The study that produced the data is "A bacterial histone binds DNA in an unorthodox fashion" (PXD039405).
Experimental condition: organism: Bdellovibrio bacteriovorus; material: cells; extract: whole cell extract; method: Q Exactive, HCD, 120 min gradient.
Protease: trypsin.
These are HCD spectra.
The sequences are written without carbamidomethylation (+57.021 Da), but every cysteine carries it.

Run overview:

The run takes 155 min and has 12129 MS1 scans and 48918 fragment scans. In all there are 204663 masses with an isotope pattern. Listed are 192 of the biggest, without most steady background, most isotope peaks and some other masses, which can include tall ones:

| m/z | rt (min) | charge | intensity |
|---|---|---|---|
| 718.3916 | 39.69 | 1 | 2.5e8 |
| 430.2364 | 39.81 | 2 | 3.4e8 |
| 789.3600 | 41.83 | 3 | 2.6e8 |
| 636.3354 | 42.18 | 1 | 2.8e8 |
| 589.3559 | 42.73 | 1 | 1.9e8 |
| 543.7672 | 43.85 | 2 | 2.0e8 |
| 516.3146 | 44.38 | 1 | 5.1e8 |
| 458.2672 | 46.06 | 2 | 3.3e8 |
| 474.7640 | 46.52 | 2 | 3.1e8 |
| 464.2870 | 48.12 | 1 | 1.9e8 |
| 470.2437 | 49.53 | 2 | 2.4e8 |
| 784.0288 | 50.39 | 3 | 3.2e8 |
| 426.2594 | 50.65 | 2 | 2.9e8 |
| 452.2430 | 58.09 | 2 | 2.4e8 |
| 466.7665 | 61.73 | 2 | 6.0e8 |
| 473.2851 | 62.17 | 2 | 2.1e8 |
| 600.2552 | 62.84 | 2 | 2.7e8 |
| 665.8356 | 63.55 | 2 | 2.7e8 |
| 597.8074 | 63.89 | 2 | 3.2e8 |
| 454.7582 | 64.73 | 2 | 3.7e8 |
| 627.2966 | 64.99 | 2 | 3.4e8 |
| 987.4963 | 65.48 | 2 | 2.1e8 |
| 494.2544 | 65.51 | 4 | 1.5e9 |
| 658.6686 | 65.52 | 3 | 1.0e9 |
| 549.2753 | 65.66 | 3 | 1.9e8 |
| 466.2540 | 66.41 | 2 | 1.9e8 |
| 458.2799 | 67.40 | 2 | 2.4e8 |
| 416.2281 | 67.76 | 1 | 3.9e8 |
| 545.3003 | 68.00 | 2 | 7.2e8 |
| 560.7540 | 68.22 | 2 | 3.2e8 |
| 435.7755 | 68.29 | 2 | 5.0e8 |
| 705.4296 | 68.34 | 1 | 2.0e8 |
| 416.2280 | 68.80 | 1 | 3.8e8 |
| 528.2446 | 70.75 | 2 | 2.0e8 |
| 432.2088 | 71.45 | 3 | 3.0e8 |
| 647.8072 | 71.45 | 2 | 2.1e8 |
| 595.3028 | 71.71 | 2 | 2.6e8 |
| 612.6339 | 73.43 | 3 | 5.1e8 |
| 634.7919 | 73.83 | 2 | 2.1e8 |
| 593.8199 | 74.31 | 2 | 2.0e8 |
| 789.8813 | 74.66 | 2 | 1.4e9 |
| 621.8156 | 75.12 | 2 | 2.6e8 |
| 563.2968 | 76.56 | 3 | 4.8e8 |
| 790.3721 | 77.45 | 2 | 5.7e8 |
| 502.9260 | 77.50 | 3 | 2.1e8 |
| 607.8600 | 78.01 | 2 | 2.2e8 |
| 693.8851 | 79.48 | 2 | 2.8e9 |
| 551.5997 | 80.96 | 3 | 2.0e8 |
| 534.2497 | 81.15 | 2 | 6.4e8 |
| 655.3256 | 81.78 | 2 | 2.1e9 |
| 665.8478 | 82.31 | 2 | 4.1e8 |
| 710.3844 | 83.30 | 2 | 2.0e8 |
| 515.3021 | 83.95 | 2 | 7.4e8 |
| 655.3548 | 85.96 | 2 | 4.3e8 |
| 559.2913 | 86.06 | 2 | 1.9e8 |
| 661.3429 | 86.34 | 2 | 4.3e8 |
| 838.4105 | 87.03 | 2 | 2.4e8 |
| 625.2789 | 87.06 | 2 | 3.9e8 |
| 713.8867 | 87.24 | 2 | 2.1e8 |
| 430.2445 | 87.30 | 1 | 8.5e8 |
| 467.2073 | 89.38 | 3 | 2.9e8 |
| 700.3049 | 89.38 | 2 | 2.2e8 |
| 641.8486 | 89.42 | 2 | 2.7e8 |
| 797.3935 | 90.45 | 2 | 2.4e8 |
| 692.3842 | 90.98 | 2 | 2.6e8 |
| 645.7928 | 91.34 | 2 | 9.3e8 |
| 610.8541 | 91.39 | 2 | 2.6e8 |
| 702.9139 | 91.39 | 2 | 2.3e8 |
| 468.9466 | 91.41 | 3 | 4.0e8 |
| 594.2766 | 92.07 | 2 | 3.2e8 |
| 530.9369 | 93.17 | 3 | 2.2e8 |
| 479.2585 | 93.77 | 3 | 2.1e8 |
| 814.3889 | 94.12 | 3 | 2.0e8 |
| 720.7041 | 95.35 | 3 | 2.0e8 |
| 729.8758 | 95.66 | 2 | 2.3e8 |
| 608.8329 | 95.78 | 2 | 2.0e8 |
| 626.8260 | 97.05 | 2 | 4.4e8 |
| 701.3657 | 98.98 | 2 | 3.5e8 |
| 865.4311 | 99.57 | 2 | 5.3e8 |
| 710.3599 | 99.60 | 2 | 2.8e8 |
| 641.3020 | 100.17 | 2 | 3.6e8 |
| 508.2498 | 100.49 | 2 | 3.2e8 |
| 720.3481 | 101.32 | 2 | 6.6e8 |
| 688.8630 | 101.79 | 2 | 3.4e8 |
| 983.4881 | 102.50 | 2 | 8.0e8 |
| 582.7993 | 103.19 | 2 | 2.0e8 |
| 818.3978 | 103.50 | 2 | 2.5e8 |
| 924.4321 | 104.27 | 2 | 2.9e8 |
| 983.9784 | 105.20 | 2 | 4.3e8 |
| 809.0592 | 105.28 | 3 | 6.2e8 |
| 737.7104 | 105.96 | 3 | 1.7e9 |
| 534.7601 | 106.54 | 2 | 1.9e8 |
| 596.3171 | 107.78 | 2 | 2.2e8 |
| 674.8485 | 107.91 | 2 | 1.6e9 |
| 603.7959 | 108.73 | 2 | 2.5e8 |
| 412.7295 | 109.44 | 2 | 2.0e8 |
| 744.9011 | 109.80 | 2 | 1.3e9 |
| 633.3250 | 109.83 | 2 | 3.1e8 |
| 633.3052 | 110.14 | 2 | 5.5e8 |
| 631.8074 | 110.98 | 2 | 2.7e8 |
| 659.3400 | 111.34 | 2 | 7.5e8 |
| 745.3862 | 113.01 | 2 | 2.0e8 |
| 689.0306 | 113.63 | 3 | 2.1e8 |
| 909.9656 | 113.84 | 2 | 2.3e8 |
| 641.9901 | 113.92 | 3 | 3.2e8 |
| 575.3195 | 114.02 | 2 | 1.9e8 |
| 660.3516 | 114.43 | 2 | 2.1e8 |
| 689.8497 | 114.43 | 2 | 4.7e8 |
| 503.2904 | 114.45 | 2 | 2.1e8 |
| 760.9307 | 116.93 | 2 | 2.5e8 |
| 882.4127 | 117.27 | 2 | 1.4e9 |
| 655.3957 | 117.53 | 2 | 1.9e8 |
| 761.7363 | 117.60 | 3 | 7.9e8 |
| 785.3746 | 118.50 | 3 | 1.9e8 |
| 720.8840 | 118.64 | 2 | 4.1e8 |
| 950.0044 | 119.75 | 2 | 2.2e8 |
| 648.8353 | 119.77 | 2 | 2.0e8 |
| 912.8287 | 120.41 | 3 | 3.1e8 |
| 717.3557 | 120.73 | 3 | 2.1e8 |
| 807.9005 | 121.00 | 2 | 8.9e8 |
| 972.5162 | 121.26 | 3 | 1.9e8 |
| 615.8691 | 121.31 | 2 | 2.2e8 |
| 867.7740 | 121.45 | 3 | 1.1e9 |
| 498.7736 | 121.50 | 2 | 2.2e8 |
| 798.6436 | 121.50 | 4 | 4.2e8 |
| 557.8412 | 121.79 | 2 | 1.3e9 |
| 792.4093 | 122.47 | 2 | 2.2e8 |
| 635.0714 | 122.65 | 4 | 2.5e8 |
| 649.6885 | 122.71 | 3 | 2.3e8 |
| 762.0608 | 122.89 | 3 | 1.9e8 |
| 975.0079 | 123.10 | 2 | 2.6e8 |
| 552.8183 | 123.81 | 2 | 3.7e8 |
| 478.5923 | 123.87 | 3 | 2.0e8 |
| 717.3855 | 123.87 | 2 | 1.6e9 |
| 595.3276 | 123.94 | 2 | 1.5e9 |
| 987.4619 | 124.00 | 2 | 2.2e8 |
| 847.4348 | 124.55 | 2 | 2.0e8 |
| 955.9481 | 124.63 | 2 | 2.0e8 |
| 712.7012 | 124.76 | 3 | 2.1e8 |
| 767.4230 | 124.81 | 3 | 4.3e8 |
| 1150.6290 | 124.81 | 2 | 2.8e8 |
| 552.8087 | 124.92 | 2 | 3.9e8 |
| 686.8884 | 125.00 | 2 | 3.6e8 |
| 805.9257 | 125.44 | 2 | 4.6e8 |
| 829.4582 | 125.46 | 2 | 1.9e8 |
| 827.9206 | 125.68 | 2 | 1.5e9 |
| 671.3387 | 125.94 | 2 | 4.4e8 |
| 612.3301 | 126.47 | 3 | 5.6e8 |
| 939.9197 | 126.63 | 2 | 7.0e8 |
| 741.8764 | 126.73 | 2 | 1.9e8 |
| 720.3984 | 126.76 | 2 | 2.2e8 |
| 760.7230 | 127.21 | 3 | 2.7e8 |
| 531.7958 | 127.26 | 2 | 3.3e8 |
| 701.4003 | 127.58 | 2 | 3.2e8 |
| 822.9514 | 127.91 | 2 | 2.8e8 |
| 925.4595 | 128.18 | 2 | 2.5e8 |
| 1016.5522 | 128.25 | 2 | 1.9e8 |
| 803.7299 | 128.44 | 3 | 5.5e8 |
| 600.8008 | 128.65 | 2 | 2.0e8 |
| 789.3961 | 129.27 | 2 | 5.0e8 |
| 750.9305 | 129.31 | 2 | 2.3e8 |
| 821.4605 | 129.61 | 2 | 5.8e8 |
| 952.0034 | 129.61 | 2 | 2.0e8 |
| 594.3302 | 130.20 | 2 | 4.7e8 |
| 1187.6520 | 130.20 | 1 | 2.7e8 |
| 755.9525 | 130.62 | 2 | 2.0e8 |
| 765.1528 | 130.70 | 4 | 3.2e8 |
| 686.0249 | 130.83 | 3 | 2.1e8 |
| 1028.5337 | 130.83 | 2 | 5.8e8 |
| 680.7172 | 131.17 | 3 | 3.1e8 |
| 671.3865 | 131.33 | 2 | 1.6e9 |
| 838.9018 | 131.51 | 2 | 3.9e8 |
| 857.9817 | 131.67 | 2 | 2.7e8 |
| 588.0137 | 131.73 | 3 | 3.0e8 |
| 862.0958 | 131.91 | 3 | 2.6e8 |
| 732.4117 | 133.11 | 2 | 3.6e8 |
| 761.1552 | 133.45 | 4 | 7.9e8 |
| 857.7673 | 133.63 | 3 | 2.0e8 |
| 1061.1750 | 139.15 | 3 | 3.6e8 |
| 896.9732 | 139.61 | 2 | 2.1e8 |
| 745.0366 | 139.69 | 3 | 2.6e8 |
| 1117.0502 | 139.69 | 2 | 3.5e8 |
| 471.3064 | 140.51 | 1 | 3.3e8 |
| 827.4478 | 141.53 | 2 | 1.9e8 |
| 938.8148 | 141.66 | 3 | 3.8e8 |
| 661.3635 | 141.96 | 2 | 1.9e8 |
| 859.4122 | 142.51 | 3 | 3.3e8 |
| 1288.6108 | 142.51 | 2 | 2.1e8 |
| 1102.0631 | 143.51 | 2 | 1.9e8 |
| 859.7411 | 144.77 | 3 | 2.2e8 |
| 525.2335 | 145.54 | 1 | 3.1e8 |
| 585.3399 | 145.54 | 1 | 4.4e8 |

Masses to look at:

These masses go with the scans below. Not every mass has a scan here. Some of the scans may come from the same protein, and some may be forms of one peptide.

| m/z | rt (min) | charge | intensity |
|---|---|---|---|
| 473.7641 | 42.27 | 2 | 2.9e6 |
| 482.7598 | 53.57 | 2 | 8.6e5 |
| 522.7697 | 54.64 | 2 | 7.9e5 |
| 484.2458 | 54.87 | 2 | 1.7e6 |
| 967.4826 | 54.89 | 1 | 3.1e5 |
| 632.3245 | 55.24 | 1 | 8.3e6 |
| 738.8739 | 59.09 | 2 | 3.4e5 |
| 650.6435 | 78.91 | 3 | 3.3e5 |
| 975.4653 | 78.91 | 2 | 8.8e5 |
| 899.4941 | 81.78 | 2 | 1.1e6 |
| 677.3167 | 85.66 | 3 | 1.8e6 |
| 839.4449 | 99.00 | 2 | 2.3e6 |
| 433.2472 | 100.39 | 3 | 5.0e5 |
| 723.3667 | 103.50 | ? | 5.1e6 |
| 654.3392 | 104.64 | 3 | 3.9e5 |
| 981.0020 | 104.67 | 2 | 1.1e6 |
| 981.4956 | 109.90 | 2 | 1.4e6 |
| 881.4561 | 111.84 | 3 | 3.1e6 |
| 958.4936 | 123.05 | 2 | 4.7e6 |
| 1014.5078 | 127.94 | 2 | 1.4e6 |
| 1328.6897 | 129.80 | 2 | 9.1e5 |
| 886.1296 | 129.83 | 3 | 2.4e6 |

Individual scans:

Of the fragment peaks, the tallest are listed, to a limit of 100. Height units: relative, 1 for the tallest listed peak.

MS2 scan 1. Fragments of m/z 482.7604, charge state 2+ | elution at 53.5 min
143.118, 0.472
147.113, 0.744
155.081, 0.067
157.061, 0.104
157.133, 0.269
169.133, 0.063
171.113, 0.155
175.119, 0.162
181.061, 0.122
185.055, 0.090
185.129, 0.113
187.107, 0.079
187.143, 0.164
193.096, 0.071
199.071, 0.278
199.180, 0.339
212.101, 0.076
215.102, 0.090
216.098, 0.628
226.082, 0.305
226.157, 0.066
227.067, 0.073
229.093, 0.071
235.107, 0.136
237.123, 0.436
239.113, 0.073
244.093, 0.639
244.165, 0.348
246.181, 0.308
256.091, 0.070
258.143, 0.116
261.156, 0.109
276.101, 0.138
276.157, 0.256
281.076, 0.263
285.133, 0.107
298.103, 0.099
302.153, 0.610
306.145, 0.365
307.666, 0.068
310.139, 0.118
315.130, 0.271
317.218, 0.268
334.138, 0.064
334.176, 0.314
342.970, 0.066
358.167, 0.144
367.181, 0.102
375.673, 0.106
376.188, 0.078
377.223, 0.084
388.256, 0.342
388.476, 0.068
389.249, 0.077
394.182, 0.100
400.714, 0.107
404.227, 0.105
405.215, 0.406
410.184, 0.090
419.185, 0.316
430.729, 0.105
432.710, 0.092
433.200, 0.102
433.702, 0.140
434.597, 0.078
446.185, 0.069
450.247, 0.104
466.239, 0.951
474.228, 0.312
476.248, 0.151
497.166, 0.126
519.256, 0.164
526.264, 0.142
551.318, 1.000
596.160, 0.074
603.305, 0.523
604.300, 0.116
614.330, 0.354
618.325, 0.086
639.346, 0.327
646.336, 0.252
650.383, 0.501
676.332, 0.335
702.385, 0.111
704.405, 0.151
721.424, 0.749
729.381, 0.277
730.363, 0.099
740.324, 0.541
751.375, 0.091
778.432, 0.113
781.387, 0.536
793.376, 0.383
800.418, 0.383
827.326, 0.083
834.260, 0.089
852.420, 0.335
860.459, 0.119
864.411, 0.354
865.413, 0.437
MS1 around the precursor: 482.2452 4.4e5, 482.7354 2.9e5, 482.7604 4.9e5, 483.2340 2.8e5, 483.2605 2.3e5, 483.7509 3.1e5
Likeliest peptide: NEAVYAAVK (very high, 99%)
From: Uncharacterized protein (Bd3668, Q6MH86)
Ion assignments:
147.113  y1
216.098  a2
226.082  b2-H2O
227.067  b2-NH3
244.093  b2
246.181  y2
298.103  b3-NH3
306.145  int(YAA)
315.130  b3
317.218  y3
334.176  int(AVY)
388.256  y4
405.215  int(AVYA)
551.318  y5
650.383  y6
721.424  y7

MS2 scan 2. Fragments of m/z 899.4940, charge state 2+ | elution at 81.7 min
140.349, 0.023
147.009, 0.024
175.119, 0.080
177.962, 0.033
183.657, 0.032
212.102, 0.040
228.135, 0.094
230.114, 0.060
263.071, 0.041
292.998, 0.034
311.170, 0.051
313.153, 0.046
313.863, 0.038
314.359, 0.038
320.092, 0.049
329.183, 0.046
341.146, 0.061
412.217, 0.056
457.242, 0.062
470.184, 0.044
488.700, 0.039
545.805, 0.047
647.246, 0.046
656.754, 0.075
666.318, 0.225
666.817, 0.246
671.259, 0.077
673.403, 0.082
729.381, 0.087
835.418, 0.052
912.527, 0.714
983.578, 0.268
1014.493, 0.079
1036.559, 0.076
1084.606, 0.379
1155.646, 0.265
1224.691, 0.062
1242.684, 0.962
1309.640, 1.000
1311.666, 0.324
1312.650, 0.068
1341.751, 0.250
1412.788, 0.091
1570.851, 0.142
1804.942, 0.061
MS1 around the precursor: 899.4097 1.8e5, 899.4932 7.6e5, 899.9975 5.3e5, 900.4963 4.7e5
Likeliest peptide: VQGTAVSATAPTAAGQVLR (high, 95%); alternatively VQTGAVSATAPTAAGQVLR (very low, 5%)
From: Cell wall surface anchor family protein (Bd2582, Q6MK32)
Ion assignments under the best match:
175.119  y1
212.102  int(GTA-H2O)
228.135  b2
230.114  int(GTA)
329.183  int(GTAV)
457.242  b5
912.527  y9
1084.606  y11
1155.646  y12
1242.684  y13
1341.751  y14
1412.788  y15
1570.851  y17

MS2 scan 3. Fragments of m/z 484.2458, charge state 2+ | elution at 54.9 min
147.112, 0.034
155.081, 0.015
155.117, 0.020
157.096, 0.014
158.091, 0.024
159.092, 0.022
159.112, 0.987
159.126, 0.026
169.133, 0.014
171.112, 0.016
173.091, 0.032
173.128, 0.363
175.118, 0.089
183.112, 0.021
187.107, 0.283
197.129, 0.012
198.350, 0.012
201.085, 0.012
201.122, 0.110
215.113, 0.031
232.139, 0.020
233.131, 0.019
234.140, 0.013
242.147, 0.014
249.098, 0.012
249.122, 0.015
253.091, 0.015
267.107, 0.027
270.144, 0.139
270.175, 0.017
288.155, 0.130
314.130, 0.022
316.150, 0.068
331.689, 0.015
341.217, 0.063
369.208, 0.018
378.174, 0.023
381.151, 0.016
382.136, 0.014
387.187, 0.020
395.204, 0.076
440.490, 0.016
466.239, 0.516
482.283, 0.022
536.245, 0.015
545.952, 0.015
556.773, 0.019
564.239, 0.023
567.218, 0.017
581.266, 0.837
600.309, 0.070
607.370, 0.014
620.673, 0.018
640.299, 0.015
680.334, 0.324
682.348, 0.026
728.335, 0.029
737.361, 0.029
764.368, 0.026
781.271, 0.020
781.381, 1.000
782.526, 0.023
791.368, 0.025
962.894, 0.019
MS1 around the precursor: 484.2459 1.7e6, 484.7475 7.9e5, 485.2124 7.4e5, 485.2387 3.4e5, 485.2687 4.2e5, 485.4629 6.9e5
Likeliest peptide: SVTVDAYGR (very high, 99%)
From: Cell wall surface anchor family protein (Bd2582, Q6MK32)
Ion assignments:
158.091  y1-NH3
159.112  a2
173.128  int(VT-CO)
175.118  y1
183.112  int(VT-H2O)
187.107  b2
201.122  int(VT)
215.113  y2-NH3
232.139  y2
270.144  b3-H2O
288.155  b3
316.150  int(TVD)
369.208  b4-H2O
378.174  y3-NH3
387.187  int(TVDA)
395.204  y3
466.239  y4
564.239  y5-NH3
581.266  y5
680.334  y6
781.381  y7

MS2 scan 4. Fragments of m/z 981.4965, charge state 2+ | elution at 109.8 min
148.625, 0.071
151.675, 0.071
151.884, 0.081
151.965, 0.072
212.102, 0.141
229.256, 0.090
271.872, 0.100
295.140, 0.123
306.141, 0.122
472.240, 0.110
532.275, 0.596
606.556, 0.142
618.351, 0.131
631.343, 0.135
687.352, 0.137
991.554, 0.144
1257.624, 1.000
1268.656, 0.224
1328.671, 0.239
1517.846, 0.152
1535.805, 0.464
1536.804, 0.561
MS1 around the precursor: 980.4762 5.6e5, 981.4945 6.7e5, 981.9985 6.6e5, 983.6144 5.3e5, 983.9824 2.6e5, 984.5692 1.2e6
Likeliest peptide: FGINTTAPSEALEVN[Deamidated]GNVK (low, 45%); alternatively FGINTTAPSEALEVNGN[Deamidated]VK (very low, 10%); alternatively something unlisted (low, 45%)
From: Cell wall surface anchor family protein (Bd2582, Q6MK32), if the peptide is right
Ion assignments under the best match:
532.275  y5
631.343  y6
687.352  b7-H2O
1257.624  y12
1328.671  y13

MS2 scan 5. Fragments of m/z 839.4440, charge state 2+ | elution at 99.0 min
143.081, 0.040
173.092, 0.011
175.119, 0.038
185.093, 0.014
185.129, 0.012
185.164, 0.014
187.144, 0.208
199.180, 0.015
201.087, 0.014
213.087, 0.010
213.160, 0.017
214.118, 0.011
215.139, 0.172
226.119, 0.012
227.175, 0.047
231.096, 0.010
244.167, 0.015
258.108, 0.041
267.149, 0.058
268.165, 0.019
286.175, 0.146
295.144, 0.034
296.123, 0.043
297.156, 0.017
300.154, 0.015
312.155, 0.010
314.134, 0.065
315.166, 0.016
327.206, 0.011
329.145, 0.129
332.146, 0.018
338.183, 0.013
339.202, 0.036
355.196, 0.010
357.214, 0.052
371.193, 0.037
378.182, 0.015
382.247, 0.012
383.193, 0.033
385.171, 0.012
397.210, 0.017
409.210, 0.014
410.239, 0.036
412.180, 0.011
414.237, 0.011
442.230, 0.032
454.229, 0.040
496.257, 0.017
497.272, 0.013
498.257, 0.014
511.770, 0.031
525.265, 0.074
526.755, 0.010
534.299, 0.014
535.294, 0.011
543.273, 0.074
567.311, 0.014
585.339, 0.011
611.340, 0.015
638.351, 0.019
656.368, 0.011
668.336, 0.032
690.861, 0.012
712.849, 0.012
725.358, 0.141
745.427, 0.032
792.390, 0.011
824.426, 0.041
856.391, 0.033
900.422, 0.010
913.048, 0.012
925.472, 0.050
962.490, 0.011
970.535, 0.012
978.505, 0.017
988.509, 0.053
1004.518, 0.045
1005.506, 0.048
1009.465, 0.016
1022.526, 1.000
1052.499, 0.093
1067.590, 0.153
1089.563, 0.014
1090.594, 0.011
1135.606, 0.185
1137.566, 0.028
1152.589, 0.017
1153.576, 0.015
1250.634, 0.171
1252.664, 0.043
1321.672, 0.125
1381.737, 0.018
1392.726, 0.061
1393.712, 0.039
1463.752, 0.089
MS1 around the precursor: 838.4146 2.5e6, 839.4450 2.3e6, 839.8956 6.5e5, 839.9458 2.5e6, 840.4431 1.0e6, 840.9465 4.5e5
Likeliest peptide: TIAAADLPTVGTAGTYR (very high, 99%)
From: Cell wall surface anchor family protein (Bd2582, Q6MK32)
Ion assignments:
143.081  int(AA)
173.092  int(TA)
175.119  y1
185.129  int(IA)
187.144  a2
214.118  int(AAA)
215.139  b2
258.108  int(AAD)
268.165  b3-H2O
286.175  b3
300.154  int(ADL)
329.145  int(AAAD)
338.183  y2
339.202  b4-H2O
355.196  int(PTVG)
357.214  b4
371.193  int(AADL)
397.210  int(ADLP)
410.239  b5-H2O
454.229  y9-H2O++
496.257  y4
511.770  y10++
525.265  b6-H2O
543.273  b6
638.351  b7-H2O
656.368  b7
668.336  y6
725.358  y7
824.426  y8
925.472  y9
1004.518  y10-H2O
1005.506  y10-NH3
1022.526  y10
1135.606  y11
1250.634  y12
1321.672  y13
1392.726  y14
1463.752  y15

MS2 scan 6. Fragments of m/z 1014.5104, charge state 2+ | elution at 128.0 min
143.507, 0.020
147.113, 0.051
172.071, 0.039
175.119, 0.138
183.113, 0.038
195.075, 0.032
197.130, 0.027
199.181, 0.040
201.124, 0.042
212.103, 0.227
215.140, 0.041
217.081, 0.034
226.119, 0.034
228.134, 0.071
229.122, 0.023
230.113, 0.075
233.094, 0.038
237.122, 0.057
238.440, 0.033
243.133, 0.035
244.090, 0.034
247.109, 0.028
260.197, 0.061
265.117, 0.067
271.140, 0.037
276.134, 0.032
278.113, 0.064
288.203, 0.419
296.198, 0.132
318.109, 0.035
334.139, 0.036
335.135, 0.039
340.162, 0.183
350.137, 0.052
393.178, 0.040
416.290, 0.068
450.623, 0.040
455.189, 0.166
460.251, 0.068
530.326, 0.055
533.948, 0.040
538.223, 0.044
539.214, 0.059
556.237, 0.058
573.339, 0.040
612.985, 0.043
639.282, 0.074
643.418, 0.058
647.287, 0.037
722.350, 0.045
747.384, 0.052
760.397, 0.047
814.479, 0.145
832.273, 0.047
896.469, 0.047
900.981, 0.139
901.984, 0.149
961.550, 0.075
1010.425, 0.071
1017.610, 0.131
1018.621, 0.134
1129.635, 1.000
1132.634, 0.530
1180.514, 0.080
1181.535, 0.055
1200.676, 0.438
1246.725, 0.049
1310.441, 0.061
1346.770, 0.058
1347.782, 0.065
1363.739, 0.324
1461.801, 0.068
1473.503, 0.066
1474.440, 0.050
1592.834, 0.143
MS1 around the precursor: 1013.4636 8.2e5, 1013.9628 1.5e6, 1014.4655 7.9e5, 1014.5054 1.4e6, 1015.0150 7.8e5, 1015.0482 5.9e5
Likeliest peptide: YNGTTQYAPAFLQLGDLR (very high, 99%)
From: Cell wall surface anchor family protein (Bd2582, Q6MK32)
Ion assignments:
172.071  int(NG)
175.119  y1
212.103  int(TQ-H2O)
230.113  int(TQ)
278.113  b2
288.203  y2
318.109  b3-NH3
335.135  b3
393.178  int(TQY)
460.251  y4
573.339  y5
814.479  y7
961.550  y8
1129.635  y10
1200.676  y11
1363.739  y12
1592.834  y14

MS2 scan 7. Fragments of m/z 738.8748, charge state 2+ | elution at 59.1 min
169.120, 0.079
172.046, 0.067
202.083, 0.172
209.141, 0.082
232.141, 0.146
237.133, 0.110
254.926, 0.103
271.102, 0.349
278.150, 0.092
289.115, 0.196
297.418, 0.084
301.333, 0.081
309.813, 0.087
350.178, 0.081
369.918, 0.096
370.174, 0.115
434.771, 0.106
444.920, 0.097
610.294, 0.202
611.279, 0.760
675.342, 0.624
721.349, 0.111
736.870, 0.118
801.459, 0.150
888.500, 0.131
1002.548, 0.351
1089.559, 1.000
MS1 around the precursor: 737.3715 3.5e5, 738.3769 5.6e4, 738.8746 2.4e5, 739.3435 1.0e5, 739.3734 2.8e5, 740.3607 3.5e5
Likeliest peptide: SNSVSNSGNSLVVGR (very high, 99%)
From: Cell wall surface anchor family protein (Bd2582, Q6MK32)
Ion assignments:
202.083  b2
232.141  y2
271.102  b3-H2O
289.115  b3
370.174  b4-H2O
801.459  y8
1089.559  y11

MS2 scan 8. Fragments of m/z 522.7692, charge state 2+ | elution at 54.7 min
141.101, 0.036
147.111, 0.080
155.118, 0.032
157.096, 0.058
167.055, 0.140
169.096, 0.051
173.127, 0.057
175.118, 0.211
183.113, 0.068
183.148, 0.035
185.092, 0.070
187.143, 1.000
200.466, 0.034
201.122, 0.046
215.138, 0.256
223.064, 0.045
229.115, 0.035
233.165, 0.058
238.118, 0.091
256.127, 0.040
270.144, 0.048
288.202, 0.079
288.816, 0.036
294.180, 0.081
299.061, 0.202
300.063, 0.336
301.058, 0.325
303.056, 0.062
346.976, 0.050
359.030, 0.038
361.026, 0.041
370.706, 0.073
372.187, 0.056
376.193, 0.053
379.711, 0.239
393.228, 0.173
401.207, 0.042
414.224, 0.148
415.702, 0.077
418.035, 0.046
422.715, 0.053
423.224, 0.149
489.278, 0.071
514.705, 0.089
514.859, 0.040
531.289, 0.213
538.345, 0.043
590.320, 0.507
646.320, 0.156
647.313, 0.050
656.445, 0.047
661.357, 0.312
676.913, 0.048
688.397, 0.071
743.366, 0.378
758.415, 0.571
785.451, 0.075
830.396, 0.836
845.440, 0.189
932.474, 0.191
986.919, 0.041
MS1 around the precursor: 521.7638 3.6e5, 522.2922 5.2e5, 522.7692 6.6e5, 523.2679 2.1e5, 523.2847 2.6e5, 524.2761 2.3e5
Likeliest peptide: TISPDNEIR (very high, 99%)
From: Cell wall surface anchor family protein (Bd2582, Q6MK32)
Ion assignments:
175.118  y1
187.143  a2
215.138  b2
288.202  y2
372.187  y6++
415.702  y7++
531.289  y4
646.320  y5
743.366  y6
830.396  y7

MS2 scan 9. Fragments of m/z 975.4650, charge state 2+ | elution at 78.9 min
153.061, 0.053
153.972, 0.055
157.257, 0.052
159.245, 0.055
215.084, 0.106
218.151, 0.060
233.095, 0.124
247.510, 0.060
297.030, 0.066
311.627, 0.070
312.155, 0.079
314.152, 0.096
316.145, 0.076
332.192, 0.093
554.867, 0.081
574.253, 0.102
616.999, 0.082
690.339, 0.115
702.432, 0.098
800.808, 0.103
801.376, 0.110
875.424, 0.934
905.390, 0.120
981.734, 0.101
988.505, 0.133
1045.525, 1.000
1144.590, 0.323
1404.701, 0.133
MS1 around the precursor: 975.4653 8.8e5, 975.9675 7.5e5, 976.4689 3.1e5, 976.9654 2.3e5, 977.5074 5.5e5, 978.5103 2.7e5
Likeliest peptide: MTVDTSGNVGIGQATDANAK (high, 90%)
From: Cell wall surface anchor family protein (Bd2582, Q6MK32)
Ion assignments:
215.084  b2-H2O
218.151  y2
233.095  b2
314.152  b3-H2O
332.192  y3
690.339  y7
801.376  y8-NH3
875.424  y9
905.390  b9
988.505  y10
1045.525  y11
1144.590  y12

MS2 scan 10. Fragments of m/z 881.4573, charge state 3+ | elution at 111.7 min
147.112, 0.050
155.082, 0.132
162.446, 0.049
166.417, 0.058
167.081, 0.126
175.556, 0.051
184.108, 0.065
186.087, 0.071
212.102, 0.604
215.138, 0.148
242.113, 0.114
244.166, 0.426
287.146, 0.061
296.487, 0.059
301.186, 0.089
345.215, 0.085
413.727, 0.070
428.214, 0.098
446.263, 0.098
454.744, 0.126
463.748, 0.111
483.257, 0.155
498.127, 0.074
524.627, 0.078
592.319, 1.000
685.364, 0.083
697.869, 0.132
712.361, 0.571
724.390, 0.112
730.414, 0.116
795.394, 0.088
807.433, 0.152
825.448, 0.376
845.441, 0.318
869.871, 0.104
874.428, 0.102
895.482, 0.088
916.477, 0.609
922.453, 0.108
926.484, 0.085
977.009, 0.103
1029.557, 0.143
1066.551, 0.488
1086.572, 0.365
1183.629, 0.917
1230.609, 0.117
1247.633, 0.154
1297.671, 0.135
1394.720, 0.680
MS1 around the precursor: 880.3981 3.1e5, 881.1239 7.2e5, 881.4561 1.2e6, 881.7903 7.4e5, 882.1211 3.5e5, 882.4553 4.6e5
Likeliest peptide: TPTGAAGGVLTGTYPNPGLADNAVTTPK as its M+1 isotope (very high, 98%)
From: Cell wall surface anchor family protein (Bd2582, Q6MK32)
Ion assignments:
147.112  y1
155.082  int(PG)
184.108  int(PN-CO)
186.087  int(NA)
212.102  int(PN)
215.138  int(LT)
244.166  y2
345.215  y3
428.214  b5
446.263  y4
592.319  y12++
697.869  y14++
712.361  b9
730.414  y7
807.433  b10-H2O
825.448  b10
845.441  y8
916.477  y9
926.484  b11
1029.557  y10
1066.551  b13-H2O
1086.572  y11
1183.629  y12
1247.633  b14
1297.671  y13
1394.720  y14

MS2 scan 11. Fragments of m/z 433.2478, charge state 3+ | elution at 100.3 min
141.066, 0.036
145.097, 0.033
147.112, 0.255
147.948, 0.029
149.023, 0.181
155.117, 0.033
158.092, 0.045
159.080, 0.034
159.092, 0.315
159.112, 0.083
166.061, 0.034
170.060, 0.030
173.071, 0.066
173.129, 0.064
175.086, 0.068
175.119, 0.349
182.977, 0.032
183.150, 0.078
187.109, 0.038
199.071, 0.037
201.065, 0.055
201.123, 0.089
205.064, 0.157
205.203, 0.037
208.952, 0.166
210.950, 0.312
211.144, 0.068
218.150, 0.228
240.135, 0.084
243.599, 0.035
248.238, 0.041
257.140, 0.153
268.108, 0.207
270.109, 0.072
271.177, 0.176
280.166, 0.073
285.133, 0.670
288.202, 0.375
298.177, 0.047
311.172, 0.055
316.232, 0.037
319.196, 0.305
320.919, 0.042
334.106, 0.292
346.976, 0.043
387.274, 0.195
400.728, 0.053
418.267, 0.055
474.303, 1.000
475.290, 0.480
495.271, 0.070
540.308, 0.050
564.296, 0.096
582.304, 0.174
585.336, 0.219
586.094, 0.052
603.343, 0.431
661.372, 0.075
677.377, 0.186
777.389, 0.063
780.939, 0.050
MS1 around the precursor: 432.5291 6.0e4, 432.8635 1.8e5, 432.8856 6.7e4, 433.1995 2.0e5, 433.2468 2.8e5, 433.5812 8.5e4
Likeliest peptide: FHPLSLESVIR (very high, 99%)
From: Uncharacterized protein (Bd3668, Q6MH86)
Ion assignments:
158.092  y1-NH3
159.112  int(SV-CO)
173.129  int(LS-CO)
175.119  y1
183.150  int(PL-CO)
187.109  int(SV)
201.123  int(LS)
211.144  int(PL)
257.140  a2
271.177  y2-NH3
280.166  int(PLS-H2O)
285.133  b2
288.202  y2
298.177  int(PLS)
387.274  y3
474.303  y4
495.271  b4
564.296  b5-H2O
582.304  b5
585.336  y5-H2O
603.343  y5
677.377  b6-H2O

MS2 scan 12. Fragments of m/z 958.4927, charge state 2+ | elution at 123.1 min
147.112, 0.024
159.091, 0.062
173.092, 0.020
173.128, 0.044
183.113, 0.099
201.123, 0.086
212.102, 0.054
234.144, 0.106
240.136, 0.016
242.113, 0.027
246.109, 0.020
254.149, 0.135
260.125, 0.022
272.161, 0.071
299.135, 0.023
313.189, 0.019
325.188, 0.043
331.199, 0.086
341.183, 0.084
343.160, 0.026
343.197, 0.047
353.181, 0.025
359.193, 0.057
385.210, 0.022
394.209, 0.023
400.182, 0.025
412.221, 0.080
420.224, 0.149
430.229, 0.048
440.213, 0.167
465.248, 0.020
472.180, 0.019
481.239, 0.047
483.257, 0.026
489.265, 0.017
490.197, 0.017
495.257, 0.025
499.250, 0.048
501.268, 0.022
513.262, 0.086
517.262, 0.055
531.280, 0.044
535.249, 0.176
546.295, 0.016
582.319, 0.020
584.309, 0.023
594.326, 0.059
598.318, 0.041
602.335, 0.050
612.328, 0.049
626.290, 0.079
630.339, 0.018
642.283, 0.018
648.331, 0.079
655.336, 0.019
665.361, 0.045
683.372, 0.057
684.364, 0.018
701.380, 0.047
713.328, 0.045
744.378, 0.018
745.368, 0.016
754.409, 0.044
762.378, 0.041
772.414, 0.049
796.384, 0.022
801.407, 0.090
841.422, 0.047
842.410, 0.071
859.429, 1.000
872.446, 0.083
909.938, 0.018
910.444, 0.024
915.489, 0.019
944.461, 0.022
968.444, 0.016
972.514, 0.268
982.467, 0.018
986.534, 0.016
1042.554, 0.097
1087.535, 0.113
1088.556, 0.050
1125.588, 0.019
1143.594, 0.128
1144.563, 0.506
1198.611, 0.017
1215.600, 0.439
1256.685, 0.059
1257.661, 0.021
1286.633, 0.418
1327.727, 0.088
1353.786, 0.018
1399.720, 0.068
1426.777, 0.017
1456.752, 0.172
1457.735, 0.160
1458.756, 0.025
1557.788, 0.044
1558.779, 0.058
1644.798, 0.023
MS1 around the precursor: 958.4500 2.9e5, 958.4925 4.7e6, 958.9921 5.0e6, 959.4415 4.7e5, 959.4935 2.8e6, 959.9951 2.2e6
Likeliest peptide: VTASTGLAAGDIPNLDWSK (very high, 99%)
From: Cell wall surface anchor family protein (Bd2582, Q6MK32)
Ion assignments:
147.112  y1
159.091  imm W
173.092  int(TA)
173.128  a2
183.113  b2-H2O
201.123  b2
212.102  int(PN)
234.144  y2
242.113  int(TAS-H2O)
246.109  int(STG)
254.149  b3-H2O
260.125  int(TAS)
272.161  b3
313.189  int(GLAA)
325.188  int(IPN)
331.199  a4
341.183  b4-H2O
343.160  int(NLD)
343.197  int(TGLA)
359.193  b4
420.224  y3
440.213  int(DIPN)
489.265  a6
499.250  b6-H2O
517.262  b6
535.249  y4
612.328  b7-H2O
626.290  int(PNLDW)
630.339  b7
648.331  y5
683.372  b8-H2O
701.380  b8
713.328  int(PNLDWS)
754.409  b9-H2O
762.378  y6
772.414  b9
841.422  y7-H2O
842.410  y7-NH3
859.429  y7
944.461  b11
972.514  y8
1087.535  y9
1144.563  y10
1215.600  y11
1286.633  y12
1399.720  y13
1456.752  y14
1557.788  y15
1558.779  y15 iso1

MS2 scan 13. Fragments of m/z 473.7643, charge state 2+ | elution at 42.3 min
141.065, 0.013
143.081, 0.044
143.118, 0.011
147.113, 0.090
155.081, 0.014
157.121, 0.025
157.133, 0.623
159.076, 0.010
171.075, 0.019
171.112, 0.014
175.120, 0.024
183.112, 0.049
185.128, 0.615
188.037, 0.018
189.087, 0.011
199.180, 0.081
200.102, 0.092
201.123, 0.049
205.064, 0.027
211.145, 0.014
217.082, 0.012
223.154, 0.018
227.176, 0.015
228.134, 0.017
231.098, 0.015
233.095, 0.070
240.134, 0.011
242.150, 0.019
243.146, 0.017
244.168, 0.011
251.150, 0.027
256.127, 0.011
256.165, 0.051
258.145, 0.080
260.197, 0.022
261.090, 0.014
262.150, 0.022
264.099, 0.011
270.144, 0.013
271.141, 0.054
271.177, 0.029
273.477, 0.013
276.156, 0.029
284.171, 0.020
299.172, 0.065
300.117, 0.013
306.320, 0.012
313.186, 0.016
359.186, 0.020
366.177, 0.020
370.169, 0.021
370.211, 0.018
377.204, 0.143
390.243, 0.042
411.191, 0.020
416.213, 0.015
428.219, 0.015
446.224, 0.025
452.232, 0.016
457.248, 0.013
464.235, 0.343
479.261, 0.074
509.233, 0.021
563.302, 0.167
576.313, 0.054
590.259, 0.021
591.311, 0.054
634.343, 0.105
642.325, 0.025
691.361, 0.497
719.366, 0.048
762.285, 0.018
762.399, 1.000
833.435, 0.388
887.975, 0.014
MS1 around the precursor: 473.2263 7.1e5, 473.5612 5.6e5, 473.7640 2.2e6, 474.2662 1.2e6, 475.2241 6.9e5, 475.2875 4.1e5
Likeliest peptide: LAAGAVSTEK (moderate, 70%); alternatively IAAGAVSTEK (very low, 25%)
From: Cell wall surface anchor family protein (Bd2582, Q6MK32)
Ion assignments under the best match:
143.081  int(AA)
143.118  int(AV-CO)
147.113  y1
157.133  a2
171.075  int(ST-H2O)
171.112  int(AV)
185.128  b2
189.087  int(ST)
200.102  int(AAG)
228.134  int(GAV)
231.098  int(TE)
256.165  b3
258.145  y2-H2O
271.141  int(AAGA)
276.156  y2
299.172  int(AGAV)
313.186  b4
377.204  y3
446.224  y4-H2O
464.235  y4
563.302  y5
634.343  y6
691.361  y7
762.399  y8
833.435  y9

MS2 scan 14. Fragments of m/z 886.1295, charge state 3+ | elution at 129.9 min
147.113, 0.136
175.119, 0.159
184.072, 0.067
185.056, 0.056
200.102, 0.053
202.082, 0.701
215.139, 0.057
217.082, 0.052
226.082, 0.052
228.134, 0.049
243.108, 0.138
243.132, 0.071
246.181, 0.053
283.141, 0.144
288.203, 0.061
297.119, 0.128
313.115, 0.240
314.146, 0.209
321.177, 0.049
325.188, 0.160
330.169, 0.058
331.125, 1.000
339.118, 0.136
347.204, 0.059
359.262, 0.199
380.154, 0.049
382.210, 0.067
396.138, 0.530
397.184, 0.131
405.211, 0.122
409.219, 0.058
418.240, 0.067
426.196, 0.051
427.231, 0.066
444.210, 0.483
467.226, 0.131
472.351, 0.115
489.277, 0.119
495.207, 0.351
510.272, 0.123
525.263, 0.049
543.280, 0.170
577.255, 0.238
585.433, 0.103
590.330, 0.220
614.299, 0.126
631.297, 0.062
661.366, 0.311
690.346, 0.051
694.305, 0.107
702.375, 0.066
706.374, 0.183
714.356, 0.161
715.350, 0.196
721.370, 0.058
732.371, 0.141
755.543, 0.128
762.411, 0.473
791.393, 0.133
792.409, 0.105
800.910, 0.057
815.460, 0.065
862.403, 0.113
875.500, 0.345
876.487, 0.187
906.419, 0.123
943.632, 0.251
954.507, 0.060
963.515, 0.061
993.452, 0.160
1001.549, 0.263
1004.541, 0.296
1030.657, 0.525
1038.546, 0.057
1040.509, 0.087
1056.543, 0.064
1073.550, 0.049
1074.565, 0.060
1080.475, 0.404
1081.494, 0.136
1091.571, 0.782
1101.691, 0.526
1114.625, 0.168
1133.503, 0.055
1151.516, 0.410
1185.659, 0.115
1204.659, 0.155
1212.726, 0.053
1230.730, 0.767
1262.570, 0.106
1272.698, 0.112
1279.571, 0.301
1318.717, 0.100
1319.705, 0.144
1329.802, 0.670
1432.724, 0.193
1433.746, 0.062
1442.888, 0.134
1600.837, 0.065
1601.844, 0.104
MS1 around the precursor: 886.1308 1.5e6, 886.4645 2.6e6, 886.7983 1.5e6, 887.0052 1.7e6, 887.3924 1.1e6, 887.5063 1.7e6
Likeliest peptide: QNALGFTPLNPANNLSELTATAATAR (very high, 99%)
From: Cell wall surface anchor family protein (Bd2582, Q6MK32)
Ion assignments:
175.119  y1
226.082  b2-NH3
243.108  b2
283.141  int(NPA)
297.119  b3-NH3
314.146  b3
325.188  int(PLN)
330.169  int(LSE)
347.204  y3
397.184  int(NPAN)
409.219  b4-H2O
418.240  y4
427.231  b4
467.226  b5-NH3
489.277  y5
510.272  int(PANNL)
590.330  y6
614.299  b6-NH3
661.366  y7
714.356  b7-H2O
715.350  b7-NH3
732.371  b7
762.411  y8
792.409  y16-NH3++
800.910  y16++
875.500  y9
954.507  y19-NH3++
1004.541  y10
1038.546  b10-H2O
1056.543  b10
1073.550  y11-H2O
1091.571  y11
1204.659  y12
1318.717  y13
1432.724  y14
1600.837  y16
1601.844  y16 iso1
Looks chimeric with: NSEIVEASSTGLLLLVK, charge 2, m/z 887.00; its peaks: y1 147.113, b2 202.082, y2 246.181, b3 331.125, b4 444.210, y4 472.351, b5 543.280, y5 585.433, y7 755.543, y10 1030.657, y11 1101.691, y12 1230.730, y13 1329.802, y14 1442.888

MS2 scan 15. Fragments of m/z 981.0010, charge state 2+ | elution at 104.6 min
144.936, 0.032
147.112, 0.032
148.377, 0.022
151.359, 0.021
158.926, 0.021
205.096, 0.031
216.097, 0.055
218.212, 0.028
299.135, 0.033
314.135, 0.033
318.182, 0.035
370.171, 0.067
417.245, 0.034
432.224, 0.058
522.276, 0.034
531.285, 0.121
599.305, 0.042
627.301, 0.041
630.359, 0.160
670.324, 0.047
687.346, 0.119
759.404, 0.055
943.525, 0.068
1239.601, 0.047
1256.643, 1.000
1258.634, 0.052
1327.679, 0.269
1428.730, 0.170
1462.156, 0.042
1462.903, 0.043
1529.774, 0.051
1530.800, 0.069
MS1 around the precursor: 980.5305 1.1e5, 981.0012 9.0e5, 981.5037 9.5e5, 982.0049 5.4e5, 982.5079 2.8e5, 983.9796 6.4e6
Likeliest peptide: FGINTTAPSEALEVNGNVK (very high, 99%)
From: Cell wall surface anchor family protein (Bd2582, Q6MK32)
Ion assignments:
147.112  y1
205.096  b2
216.097  int(NT)
314.135  int(PSE)
318.182  b3
417.245  y4
432.224  b4
531.285  y5
627.301  int(PSEALE)
630.359  y6
687.346  b7-H2O
759.404  y7
943.525  y9
1239.601  y12-NH3
1256.643  y12
1327.679  y13
1428.730  y14
1529.774  y15

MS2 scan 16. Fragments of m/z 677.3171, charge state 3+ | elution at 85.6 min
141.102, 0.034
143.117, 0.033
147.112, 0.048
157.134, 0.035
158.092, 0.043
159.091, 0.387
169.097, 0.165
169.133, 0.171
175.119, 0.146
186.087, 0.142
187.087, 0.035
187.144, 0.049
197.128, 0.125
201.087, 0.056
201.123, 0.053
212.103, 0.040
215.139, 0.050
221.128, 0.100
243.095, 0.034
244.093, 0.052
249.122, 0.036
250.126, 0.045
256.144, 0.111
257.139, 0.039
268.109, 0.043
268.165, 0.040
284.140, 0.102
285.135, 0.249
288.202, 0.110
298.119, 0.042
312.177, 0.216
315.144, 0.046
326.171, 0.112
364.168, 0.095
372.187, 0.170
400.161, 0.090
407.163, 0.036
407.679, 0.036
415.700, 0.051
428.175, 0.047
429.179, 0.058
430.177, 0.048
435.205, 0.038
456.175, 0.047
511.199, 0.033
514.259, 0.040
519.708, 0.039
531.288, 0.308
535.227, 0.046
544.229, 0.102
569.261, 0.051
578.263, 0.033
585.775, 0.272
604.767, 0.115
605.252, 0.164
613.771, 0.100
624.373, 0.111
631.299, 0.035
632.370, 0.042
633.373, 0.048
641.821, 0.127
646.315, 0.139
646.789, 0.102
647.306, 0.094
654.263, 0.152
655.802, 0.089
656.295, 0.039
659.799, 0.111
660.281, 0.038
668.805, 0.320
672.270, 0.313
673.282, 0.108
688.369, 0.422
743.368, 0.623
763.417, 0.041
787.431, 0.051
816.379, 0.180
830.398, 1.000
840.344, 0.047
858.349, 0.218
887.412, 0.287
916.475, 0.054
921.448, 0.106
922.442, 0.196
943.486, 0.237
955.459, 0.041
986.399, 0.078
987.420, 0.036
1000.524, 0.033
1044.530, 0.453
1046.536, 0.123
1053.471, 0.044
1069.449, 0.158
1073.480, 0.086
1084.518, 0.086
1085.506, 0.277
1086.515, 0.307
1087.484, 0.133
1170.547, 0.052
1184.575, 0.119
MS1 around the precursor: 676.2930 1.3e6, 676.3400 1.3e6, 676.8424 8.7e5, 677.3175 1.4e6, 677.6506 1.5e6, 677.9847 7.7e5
Relative to scan 8, this peptide measures about 985.41 Da heavier. Shared peaks include scan 8's y1, y2, y4, y5, y6, y6++, y7 and y7++.
Likeliest peptide: FHDGSQWQTISPDNEIR (very high, 99%)
From: Cell wall surface anchor family protein (Bd2582, Q6MK32)
Ion assignments:
158.092  y1-NH3
159.091  imm W
175.119  y1
187.144  int(TI-CO)
197.128  int(TI-H2O)
201.123  int(IS)
215.139  int(TI)
244.093  int(NE)
257.139  a2
285.135  b2
288.202  y2
315.144  y5-NH3++
372.187  y6++
400.161  b3
415.700  y7++
456.175  int(PDNE)
514.259  y4-NH3
531.288  y4
535.227  b9-H2O++
544.229  b9++
646.315  y5
654.263  b6-H2O
672.270  b6
743.368  y6
830.398  y7
840.344  b7-H2O
858.349  b7
943.486  y8
1044.530  y9
1069.449  b9-H2O

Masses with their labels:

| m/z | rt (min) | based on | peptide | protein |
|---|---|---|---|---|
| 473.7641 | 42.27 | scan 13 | LAAGAVSTEK (I or L uncertain) | Cell wall surface anchor family protein (Q6MK32) |
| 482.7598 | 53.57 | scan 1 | NEAVYAAVK | Uncharacterized protein (Q6MH86) |
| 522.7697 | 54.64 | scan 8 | TISPDNEIR | Cell wall surface anchor family protein (Q6MK32) |
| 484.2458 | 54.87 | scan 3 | SVTVDAYGR | Cell wall surface anchor family protein (Q6MK32) |
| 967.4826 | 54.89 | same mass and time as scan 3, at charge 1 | SVTVDAYGR | Cell wall surface anchor family protein (Q6MK32) |
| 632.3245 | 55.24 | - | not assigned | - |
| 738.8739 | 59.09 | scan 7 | SNSVSNSGNSLVVGR | Cell wall surface anchor family protein (Q6MK32) |
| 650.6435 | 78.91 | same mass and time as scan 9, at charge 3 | MTVDTSGNVGIGQATDANAK | Cell wall surface anchor family protein (Q6MK32) |
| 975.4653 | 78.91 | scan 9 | MTVDTSGNVGIGQATDANAK | Cell wall surface anchor family protein (Q6MK32) |
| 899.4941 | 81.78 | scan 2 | VQGTAVSATAPTAAGQVLR | Cell wall surface anchor family protein (Q6MK32) |
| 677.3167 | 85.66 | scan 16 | FHDGSQWQTISPDNEIR | Cell wall surface anchor family protein (Q6MK32) |
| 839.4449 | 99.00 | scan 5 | TIAAADLPTVGTAGTYR | Cell wall surface anchor family protein (Q6MK32) |
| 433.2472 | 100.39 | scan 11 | FHPLSLESVIR | Uncharacterized protein (Q6MH86) |
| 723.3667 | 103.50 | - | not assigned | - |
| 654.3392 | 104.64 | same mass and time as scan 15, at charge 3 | FGINTTAPSEALEVNGNVK | Cell wall surface anchor family protein (Q6MK32) |
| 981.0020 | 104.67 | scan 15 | FGINTTAPSEALEVNGNVK | Cell wall surface anchor family protein (Q6MK32) |
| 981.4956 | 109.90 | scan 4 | FGINTTAPSEALEVN[Deamidated]GNVK (only a guess) | Cell wall surface anchor family protein (Q6MK32), if the peptide is right |
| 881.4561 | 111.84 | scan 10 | TPTGAAGGVLTGTYPNPGLADNAVTTPK as its M+1 isotope | Cell wall surface anchor family protein (Q6MK32) |
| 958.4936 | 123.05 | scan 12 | VTASTGLAAGDIPNLDWSK | Cell wall surface anchor family protein (Q6MK32) |
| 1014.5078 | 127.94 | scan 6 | YNGTTQYAPAFLQLGDLR | Cell wall surface anchor family protein (Q6MK32) |
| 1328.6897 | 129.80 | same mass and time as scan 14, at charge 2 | QNALGFTPLNPANNLSELTATAATAR | Cell wall surface anchor family protein (Q6MK32) |
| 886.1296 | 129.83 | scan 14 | QNALGFTPLNPANNLSELTATAATAR | Cell wall surface anchor family protein (Q6MK32) |

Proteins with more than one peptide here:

- Scans 1 and 11: 2 peptides of Uncharacterized protein (Bd3668, Q6MH86). These scans cover residues 152-162 and 166-174 of its 332 residues.
- Scans 2, 3, 5, 6, 7, 8, 9, 10, 12, 13, 14, 15 and 16: 13 peptides of Cell wall surface anchor family protein (Bd2582, Q6MK32). These scans cover residues 128-144, 254-291, 451-476, 551-569, 850-886, 952-977, 1027-1046, 1198-1212 and 1254-1272 of its 1416 residues. Scan 4 may belong here too.